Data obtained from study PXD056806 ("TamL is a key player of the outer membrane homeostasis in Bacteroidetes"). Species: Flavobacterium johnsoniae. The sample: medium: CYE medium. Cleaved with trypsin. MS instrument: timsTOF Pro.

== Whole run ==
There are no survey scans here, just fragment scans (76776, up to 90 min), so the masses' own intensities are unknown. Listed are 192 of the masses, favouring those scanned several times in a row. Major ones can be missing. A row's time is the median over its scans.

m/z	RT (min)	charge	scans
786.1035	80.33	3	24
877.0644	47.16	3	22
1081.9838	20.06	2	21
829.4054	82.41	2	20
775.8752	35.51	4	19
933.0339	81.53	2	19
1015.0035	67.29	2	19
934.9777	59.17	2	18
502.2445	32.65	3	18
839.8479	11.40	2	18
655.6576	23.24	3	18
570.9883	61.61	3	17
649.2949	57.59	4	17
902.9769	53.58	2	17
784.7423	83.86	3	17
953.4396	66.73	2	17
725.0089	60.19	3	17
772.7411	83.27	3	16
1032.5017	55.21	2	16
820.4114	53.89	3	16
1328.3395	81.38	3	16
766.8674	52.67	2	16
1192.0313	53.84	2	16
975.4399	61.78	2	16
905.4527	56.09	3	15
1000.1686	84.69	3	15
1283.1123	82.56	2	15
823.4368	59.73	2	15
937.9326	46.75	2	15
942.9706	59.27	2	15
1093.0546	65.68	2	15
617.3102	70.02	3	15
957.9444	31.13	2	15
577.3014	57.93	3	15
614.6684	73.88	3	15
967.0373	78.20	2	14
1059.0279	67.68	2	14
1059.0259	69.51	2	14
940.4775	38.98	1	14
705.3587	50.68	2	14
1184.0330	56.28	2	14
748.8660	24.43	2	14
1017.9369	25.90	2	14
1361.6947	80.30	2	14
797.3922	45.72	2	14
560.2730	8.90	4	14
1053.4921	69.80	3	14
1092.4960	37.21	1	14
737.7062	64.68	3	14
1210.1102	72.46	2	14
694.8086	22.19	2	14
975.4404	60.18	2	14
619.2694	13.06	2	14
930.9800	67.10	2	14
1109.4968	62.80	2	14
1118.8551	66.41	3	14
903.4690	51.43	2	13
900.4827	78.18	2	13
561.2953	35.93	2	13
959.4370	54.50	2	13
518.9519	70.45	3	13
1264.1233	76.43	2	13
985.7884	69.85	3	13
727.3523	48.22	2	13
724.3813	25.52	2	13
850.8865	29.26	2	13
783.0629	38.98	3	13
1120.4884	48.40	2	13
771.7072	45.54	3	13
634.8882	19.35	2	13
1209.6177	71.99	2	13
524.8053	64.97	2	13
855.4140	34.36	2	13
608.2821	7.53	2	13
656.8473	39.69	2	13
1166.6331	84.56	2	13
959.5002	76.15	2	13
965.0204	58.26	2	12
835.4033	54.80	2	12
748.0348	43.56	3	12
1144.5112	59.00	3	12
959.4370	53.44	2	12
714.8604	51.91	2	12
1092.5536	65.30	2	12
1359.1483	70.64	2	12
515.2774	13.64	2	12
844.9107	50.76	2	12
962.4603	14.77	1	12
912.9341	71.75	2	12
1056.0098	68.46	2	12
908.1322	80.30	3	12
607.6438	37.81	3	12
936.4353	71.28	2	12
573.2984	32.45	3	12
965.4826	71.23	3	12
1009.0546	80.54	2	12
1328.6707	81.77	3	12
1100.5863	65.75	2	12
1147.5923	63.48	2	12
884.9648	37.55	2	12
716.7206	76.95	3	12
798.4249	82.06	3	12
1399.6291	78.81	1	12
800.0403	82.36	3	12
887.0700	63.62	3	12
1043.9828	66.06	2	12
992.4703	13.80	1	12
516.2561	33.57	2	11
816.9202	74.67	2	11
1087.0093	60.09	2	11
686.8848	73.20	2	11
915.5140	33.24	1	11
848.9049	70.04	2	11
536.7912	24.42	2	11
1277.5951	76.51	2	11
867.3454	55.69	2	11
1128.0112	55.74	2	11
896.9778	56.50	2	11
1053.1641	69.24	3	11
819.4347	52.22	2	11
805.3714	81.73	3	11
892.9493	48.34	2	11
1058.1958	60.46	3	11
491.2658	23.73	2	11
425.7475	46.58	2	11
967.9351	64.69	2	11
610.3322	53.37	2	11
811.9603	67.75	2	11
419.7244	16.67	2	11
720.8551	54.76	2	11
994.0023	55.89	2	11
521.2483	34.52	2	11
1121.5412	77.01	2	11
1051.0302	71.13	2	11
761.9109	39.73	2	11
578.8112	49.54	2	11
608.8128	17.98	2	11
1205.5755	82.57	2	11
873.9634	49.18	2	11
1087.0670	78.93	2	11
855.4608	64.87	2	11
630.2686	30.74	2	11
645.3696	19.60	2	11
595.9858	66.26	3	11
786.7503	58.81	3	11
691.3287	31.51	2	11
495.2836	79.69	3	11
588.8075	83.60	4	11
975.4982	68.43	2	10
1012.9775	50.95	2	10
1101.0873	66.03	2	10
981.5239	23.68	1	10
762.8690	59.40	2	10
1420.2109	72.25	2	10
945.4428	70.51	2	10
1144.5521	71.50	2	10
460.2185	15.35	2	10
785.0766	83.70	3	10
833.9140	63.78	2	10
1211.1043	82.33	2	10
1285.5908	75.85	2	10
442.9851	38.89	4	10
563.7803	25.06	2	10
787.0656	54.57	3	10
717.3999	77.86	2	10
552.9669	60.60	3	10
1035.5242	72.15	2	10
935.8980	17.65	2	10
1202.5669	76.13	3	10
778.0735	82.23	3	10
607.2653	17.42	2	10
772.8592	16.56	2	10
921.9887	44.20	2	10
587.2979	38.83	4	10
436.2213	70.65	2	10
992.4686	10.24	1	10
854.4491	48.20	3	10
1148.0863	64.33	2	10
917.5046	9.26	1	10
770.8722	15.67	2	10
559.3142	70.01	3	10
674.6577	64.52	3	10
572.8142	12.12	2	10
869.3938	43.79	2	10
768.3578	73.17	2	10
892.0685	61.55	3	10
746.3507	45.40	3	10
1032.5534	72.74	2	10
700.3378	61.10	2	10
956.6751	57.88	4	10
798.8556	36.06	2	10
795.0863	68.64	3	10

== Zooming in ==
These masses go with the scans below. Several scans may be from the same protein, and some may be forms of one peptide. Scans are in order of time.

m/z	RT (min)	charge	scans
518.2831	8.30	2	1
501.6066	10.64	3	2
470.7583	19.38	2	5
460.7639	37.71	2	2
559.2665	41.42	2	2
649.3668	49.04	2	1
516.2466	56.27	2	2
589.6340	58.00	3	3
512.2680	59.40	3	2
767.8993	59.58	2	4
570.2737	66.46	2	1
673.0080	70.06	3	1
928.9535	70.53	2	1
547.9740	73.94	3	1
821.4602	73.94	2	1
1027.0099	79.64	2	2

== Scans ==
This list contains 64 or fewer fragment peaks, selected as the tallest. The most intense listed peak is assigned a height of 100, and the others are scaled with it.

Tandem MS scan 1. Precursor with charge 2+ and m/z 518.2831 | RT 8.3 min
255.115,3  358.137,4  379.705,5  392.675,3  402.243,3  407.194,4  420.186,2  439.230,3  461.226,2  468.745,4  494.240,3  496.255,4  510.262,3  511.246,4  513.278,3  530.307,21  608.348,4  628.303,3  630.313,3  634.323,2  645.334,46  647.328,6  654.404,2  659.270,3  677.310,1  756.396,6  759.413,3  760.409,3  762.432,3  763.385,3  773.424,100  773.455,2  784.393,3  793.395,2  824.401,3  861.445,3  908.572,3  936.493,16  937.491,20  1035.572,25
Peptide matches: {"VYKDQNLR": "99%"}
Fragment assignments: 358.137 internal DQN; 402.243 y(3); 407.194 internal YKD; 468.745 y(7) 2+; 513.278 y(4)-NH3; 530.307 y(4); 628.303 y(5)-NH3; 634.323 b(5); 645.334 y(5); 756.396 y(6)-NH3; 773.424 y(6); 861.445 b(7); 936.493 y(7)

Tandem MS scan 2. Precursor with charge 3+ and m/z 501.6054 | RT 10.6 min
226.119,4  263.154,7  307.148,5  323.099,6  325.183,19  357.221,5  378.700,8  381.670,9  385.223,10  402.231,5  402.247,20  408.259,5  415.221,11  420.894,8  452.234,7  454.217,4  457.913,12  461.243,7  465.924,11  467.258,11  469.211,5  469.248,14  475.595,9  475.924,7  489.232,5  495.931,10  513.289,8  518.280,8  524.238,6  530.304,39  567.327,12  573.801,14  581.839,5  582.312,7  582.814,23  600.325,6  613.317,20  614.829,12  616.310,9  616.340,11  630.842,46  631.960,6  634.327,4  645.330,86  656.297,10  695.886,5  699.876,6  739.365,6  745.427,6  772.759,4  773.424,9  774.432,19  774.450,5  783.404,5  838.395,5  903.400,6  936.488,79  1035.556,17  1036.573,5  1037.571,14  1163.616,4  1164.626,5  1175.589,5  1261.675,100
Against scan 1, the neutral mass is about 467.24 Da heavier. Shared peaks include scan 1's y(3), y(4), y(5), y(6) and y(7).
Peptide matches: {"NKPQVYKDQNLR": "99%"}
Fragment assignments: 226.119 b(2)-NH3; 378.700 y(6)-NH3 2+; 385.223 y(3)-NH3; 402.247 y(3); 420.894 y(10) 3+; 495.931 precursor-NH3 3+; 518.280 y(8) 2+; 530.304 y(4); 567.327 b(5); 573.801 y(9)-NH3 2+; 582.312 y(9) 2+; 616.340 internal PQVYK; 630.842 y(10) 2+; 645.330 y(5); 773.424 y(6); 936.488 y(7); 1035.556 y(8); 1163.616 y(9); 1164.626 y(9) iso1

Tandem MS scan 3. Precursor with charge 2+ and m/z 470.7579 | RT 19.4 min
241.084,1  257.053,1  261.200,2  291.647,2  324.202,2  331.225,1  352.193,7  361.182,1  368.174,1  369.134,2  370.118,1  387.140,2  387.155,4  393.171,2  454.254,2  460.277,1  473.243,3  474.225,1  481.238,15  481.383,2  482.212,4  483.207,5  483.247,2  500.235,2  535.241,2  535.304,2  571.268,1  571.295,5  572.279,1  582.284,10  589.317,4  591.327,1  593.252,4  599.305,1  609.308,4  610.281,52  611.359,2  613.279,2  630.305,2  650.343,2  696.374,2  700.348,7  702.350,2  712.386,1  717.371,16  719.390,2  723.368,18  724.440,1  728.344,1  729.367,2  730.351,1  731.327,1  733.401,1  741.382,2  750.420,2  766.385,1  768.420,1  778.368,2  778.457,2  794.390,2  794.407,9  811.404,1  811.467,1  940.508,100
Peptide matches: {"EHTLEIAK": "85%"}
Fragment assignments: 460.277 y(4); 481.238 b(4); 610.281 b(5); 723.368 b(6); 794.407 b(7); 811.467 y(7); 940.508 precursor

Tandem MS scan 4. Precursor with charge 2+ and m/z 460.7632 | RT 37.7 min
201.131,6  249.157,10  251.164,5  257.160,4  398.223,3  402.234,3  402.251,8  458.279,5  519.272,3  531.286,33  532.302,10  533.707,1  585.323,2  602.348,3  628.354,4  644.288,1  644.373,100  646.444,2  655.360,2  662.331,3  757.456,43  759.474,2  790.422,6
Peptide matches: {"YLIEQVR": "99%"}
Fragment assignments: 249.157 a(2); 257.160 y(2)-NH3; 402.251 y(3); 519.272 b(4); 531.286 y(4); 644.373 y(5); 757.456 y(6)

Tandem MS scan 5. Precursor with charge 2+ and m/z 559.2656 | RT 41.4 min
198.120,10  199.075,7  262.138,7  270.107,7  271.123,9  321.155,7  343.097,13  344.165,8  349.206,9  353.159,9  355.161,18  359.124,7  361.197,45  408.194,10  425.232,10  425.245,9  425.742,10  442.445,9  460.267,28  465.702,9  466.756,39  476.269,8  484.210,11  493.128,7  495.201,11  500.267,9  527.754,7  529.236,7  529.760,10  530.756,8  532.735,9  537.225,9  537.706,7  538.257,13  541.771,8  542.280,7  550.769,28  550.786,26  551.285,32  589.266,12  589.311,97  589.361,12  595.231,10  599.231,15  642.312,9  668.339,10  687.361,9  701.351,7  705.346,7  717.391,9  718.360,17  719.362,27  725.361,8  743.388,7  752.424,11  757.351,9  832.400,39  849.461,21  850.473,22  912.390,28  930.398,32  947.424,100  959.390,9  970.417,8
Peptide matches: {"GLDNEEVWR": "99%"}
Fragment assignments: 359.124 internal DNE; 361.197 y(2); 408.194 y(6)-NH3 2+; 460.267 y(3); 465.702 y(7)-NH3 2+; 529.236 b(5); 530.756 y(8) 2+; 589.311 y(4); 718.360 y(5); 757.351 b(7); 832.400 y(6); 930.398 y(7)-NH3; 947.424 y(7)

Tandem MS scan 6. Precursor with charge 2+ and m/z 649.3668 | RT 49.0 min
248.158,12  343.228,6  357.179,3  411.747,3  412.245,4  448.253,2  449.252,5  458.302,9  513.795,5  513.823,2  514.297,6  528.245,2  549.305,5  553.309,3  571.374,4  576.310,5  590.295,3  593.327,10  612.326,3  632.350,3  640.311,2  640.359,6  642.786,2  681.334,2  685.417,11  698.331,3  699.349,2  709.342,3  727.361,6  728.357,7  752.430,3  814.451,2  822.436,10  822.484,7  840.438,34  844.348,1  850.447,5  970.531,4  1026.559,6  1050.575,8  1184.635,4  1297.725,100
Peptide matches: {"LSAGFHNIPLTK": "99%"}
Fragment assignments: 248.158 y(2); 343.228 y(3)-H2O; 411.747 y(7) 2+; 458.302 y(4); 513.795 y(9) 2+; 514.297 y(9) 2+ iso1; 549.305 y(10) 2+; 571.374 y(5); 576.310 b(11) 2+; 640.359 precursor-H2O 2+; 685.417 y(6); 709.342 b(7)-H2O; 727.361 b(7); 822.436 b(8)-H2O; 822.484 y(7); 840.438 b(8); 1026.559 y(9); 1050.575 b(10); 1184.635 y(11); 1297.725 precursor

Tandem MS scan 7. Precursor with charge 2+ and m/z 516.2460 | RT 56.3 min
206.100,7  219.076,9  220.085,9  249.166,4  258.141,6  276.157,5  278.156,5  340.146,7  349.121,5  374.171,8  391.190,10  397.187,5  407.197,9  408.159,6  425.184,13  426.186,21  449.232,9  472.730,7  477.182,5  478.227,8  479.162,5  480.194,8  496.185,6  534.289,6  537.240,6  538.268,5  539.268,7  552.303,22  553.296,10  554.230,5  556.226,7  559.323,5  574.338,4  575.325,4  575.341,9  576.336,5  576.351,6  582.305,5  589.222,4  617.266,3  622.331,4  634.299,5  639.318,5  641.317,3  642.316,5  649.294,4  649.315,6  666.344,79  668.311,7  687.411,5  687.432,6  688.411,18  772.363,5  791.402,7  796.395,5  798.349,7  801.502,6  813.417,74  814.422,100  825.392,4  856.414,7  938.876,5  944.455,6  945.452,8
Peptide matches: {"SMFNYLEK": "99%"}
Fragment assignments: 219.076 b(2); 258.141 y(2)-H2O; 276.157 y(2); 425.184 internal FNY; 472.730 y(7) 2+; 480.194 b(4); 534.289 y(4)-H2O; 538.268 internal FNYL; 552.303 y(4); 556.226 internal MFNY; 649.315 y(5)-NH3; 666.344 y(5); 796.395 y(6)-NH3; 813.417 y(6); 944.455 y(7)

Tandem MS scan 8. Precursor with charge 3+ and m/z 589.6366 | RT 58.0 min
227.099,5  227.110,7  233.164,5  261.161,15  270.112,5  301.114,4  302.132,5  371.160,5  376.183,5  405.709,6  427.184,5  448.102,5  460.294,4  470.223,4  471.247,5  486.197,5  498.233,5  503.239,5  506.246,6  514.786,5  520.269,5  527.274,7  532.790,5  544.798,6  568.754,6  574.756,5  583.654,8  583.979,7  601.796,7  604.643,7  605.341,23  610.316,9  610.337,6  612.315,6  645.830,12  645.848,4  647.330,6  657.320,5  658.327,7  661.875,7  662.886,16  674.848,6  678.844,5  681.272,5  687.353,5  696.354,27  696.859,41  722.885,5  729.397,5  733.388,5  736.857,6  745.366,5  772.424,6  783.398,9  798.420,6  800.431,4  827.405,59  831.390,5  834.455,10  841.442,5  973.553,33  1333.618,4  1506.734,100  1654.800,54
Peptide matches: {"LFDTAMDTISQGGVRR": "90%"}
Fragment assignments: 233.164 a(2); 261.161 b(2); 376.183 b(3); 544.798 y(10) 2+; 601.796 y(11)-NH3 2+; 610.316 y(11) 2+; 645.830 y(12) 2+; 687.353 y(13)-H2O 2+; 696.354 y(13) 2+; 696.859 y(13) 2+ iso1; 745.366 y(14)-NH3 2+; 827.405 y(15) 2+; 973.553 y(9); 1506.734 y(14)

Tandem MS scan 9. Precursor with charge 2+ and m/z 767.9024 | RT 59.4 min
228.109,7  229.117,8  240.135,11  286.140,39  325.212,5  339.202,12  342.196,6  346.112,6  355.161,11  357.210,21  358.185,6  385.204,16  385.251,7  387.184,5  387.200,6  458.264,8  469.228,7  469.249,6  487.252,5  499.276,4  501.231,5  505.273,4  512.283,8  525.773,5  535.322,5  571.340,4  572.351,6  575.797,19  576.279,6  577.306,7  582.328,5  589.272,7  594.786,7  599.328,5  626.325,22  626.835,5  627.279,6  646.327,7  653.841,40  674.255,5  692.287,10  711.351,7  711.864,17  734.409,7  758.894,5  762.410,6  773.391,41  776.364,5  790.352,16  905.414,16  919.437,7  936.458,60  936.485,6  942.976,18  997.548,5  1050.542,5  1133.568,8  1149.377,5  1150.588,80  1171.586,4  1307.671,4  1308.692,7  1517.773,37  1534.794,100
Peptide matches: {"LDGVTLYFNHEVK": "99%"}
Fragment assignments: 229.117 b(2); 286.140 b(3); 357.210 y(3)-H2O; 385.204 b(4); 387.200 y(6) 2+; 512.283 y(4); 575.797 y(9) 2+; 626.325 y(5); 653.841 y(11) 2+; 711.351 y(12) 2+; 734.409 a(7); 758.894 precursor-H2O 2+; 762.410 b(7); 773.391 y(6); 919.437 y(7)-NH3; 936.458 y(7); 1133.568 y(9)-NH3; 1150.588 y(9); 1534.794 precursor

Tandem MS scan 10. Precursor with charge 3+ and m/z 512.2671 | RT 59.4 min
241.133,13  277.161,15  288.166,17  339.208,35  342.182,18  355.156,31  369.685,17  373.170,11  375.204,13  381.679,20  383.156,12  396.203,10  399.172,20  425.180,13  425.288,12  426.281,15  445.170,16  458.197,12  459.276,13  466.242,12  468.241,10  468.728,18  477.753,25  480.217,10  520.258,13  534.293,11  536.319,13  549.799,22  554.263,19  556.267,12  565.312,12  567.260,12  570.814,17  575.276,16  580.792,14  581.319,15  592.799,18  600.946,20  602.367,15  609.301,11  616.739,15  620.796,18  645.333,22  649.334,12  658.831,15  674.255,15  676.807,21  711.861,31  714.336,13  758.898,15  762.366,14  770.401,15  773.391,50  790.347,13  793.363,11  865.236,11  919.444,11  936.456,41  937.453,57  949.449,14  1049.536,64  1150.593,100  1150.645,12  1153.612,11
Same neutral mass as scan 9, in a different charge state and at about the same time. The peaks in common include that scan's y(6), y(7) and y(9).
Peptide matches: {"LDGVTLYFNHEVK": "90%"}
Fragment assignments: 373.170 internal DGVT; 425.180 internal YFN; 468.241 b(5)-H2O; 468.728 y(7) 2+; 480.217 internal NHEV; 580.792 b(10) 2+; 581.319 b(6)-H2O; 609.301 y(5)-NH3; 645.333 y(11)-NH3 2+; 773.391 y(6); 919.444 y(7)-NH3; 936.456 y(7); 1049.536 y(8); 1150.593 y(9)

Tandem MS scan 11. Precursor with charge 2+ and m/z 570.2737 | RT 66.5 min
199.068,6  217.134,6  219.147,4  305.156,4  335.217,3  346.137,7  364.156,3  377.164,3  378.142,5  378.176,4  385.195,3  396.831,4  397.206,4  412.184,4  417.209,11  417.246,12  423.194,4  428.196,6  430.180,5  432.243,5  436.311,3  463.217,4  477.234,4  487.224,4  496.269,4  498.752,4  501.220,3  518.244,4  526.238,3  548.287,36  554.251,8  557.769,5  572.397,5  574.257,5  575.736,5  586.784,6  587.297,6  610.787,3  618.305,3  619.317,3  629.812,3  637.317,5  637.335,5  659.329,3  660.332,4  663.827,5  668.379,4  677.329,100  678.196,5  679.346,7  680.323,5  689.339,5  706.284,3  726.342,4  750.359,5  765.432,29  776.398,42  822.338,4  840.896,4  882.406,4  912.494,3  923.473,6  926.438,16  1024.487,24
Peptide matches: {"ESFVEMIER": "99%"}
Fragment assignments: 346.137 b(3)-H2O; 417.246 y(3); 463.217 b(4); 548.287 y(4); 574.257 b(5)-H2O; 677.329 y(5); 776.398 y(6); 923.473 y(7)

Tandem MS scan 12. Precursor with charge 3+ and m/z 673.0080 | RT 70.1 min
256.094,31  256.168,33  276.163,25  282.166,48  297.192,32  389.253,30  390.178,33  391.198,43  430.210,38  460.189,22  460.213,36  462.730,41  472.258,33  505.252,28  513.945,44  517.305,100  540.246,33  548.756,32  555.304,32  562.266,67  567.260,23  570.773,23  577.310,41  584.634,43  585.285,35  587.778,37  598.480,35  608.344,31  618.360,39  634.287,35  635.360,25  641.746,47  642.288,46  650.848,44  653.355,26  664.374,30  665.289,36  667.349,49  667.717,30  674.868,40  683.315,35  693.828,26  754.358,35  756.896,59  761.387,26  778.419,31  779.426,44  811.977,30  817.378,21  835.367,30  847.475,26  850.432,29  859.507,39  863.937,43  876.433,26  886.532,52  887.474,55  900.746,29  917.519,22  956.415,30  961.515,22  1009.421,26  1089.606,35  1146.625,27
Peptide matches: {"LAATHMEIGTDVNFGALTR": "99%"}
Fragment assignments: 256.168 b(3); 276.163 y(2); 389.253 y(3); 462.730 b(9) 2+; 517.305 y(5); 570.773 b(11) 2+; 664.374 y(6); 754.358 b(7); 761.387 y(7)-NH3; 778.419 y(7)

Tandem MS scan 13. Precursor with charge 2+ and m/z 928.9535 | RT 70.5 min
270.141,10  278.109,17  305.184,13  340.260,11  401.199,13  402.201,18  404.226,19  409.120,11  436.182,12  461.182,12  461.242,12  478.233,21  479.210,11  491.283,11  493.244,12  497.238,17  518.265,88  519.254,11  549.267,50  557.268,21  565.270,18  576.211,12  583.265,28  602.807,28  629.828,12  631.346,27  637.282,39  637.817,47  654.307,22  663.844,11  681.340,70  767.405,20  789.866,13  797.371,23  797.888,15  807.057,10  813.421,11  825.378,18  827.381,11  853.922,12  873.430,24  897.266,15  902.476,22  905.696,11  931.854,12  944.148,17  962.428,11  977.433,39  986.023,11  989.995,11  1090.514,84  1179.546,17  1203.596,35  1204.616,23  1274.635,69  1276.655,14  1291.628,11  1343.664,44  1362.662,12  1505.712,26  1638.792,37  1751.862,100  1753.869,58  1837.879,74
Peptide matches: {"RSSPEYQELLASYNIS": "99%"}
Fragment assignments: 436.182 internal ASYN; 478.233 y(4)-H2O; 479.210 y(4)-NH3; 557.268 b(5); 565.270 y(5)-H2O; 583.265 y(5); 637.282 y(6)-NH3; 637.817 b(11) 2+; 654.307 y(6); 681.340 b(12) 2+; 767.405 y(7); 977.433 b(8); 1090.514 b(9); 1203.596 b(10); 1274.635 b(11); 1343.664 b(12)-H2O; 1638.792 b(14); 1751.862 b(15)

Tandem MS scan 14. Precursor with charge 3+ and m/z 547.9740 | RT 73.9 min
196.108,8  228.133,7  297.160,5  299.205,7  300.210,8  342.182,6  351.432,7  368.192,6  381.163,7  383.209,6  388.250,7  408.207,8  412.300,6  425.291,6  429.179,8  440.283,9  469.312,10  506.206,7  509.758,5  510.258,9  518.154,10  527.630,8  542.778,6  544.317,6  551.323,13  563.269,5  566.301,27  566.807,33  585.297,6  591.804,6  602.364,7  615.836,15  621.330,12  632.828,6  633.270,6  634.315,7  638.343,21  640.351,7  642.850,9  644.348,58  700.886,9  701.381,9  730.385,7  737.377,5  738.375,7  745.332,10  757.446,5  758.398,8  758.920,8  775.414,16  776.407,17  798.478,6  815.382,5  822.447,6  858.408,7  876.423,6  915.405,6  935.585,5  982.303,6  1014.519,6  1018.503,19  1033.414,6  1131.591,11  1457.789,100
Peptide matches: {"ALGLGVLGWHSYLQK": "99%"}
Fragment assignments: 228.133 internal GLG; 388.250 y(3); 509.758 y(8) 2+; 551.323 y(4); 566.301 y(9) 2+; 566.807 y(9) 2+ iso1; 615.836 y(10) 2+; 621.330 y(5)-NH3; 638.343 y(5); 644.348 y(11) 2+; 700.886 y(12) 2+; 758.398 y(6)-NH3; 775.414 y(6); 1018.503 y(8); 1131.591 y(9); 1457.789 y(13)

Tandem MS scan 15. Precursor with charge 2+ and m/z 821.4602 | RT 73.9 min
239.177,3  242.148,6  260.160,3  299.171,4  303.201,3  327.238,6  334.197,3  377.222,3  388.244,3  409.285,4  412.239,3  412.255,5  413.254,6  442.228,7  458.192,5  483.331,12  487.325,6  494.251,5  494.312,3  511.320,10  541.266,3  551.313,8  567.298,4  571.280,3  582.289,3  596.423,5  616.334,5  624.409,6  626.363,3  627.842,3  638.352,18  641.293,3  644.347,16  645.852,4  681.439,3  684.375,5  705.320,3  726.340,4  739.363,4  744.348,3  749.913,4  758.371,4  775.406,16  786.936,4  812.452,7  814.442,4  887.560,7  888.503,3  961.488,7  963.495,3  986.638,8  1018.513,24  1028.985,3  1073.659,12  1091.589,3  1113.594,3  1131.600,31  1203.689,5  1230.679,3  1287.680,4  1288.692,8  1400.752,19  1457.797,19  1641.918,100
The same neutral mass as scan 14, at another charge and at about the same time. The peaks in common include scan 14's y(4), y(5), y(6), y(8), y(9), y(11) 2+ and y(13).
Peptide matches: {"ALGLGVLGWHSYLQK": "99%"}
Fragment assignments: 242.148 b(3); 412.255 b(5); 483.331 a(6); 494.251 internal LGWH; 511.320 b(6); 551.313 y(4); 624.409 b(7); 627.842 b(12) 2+; 638.352 y(5); 644.347 y(11) 2+; 681.439 b(8); 684.375 b(13) 2+; 758.371 y(6)-NH3; 775.406 y(6); 812.452 precursor-H2O 2+; 961.488 y(7); 1018.513 y(8); 1091.589 b(11); 1113.594 y(9)-H2O; 1131.600 y(9); 1230.679 y(10); 1287.680 y(11); 1400.752 y(12); 1457.797 y(13); 1641.918 precursor

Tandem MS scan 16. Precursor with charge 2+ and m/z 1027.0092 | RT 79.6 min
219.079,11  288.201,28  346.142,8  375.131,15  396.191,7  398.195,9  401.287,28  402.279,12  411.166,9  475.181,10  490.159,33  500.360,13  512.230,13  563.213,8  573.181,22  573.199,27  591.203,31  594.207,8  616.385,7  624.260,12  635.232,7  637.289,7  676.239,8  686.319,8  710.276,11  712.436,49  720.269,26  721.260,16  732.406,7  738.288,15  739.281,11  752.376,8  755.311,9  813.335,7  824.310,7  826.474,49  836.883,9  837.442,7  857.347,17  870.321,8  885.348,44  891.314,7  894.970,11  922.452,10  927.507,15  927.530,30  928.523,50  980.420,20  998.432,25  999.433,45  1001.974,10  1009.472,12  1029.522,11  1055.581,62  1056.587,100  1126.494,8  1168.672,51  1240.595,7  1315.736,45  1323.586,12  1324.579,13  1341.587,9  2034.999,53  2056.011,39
Peptide matches: {"DMQDTFFIQTNPDVLLR": "99%"}
Fragment assignments: 219.079 a(2); 288.201 y(2); 375.131 b(3); 396.191 internal TFF; 401.287 y(3); 490.159 b(4); 500.360 y(4); 563.213 a(5); 573.199 b(5)-H2O; 591.203 b(5); 712.436 y(6); 720.269 b(6)-H2O; 721.260 b(6)-NH3; 738.288 b(6); 826.474 y(7); 857.347 a(7); 885.348 b(7); 894.970 y(15)-H2O 2+; 927.530 y(8); 980.420 b(8)-H2O; 998.432 b(8); 1055.581 y(9); 1126.494 b(9); 1168.672 y(10); 1315.736 y(11); 1323.586 b(11)-H2O; 1324.579 b(11)-H2O iso1; 1341.587 b(11)

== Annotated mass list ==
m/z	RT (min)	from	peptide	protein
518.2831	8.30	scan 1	VYKDQNLR	Ribonucleoside-diphosphate reductase, alpha chain (A5FCJ4)
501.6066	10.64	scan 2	NKPQVYKDQNLR	Ribonucleoside-diphosphate reductase, alpha chain (A5FCJ4)
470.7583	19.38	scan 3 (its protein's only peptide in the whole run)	EHTLEIAK	Uncharacterized protein (A0A1M5M1R4) (rests on one peptide)
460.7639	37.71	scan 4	YLIEQVR	mqo
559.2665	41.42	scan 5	GLDNEEVWR	Ribonucleoside-diphosphate reductase, alpha chain (A5FCJ4)
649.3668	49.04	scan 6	LSAGFHNIPLTK	mqo
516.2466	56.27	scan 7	SMFNYLEK	mqo
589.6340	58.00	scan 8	LFDTAMDTISQGGVRR	Ribonucleoside-diphosphate reductase, alpha chain (A5FCJ4)
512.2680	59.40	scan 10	LDGVTLYFNHEVK	mqo
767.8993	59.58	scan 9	LDGVTLYFNHEVK	mqo
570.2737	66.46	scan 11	ESFVEMIER	Ribonucleoside-diphosphate reductase, alpha chain (A5FCJ4)
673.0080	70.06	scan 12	LAATHMEIGTDVNFGALTR	mqo
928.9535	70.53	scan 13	RSSPEYQELLASYNIS	nuoB
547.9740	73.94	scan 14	ALGLGVLGWHSYLQK	Ribonucleoside-diphosphate reductase, alpha chain (A5FCJ4)
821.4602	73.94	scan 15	ALGLGVLGWHSYLQK	Ribonucleoside-diphosphate reductase, alpha chain (A5FCJ4)
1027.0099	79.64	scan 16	DMQDTFFIQTNPDVLLR	pheS

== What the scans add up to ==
- Scans 1, 2, 5, 8, 11, 14 and 15: 6 peptides of Ribonucleoside-diphosphate reductase, alpha chain (Fjoh_4065, A5FCJ4). These scans cover residues 65-73, 154-169, 248-259, 336-350 and 454-462 of its 565 residues.
- Scans 4, 6, 7, 9, 10 and 12: 5 peptides of Probable malate:quinone oxidoreductase (mqo, A5FGX2). These scans cover residues 173-212 and 351-369 of its 497 residues.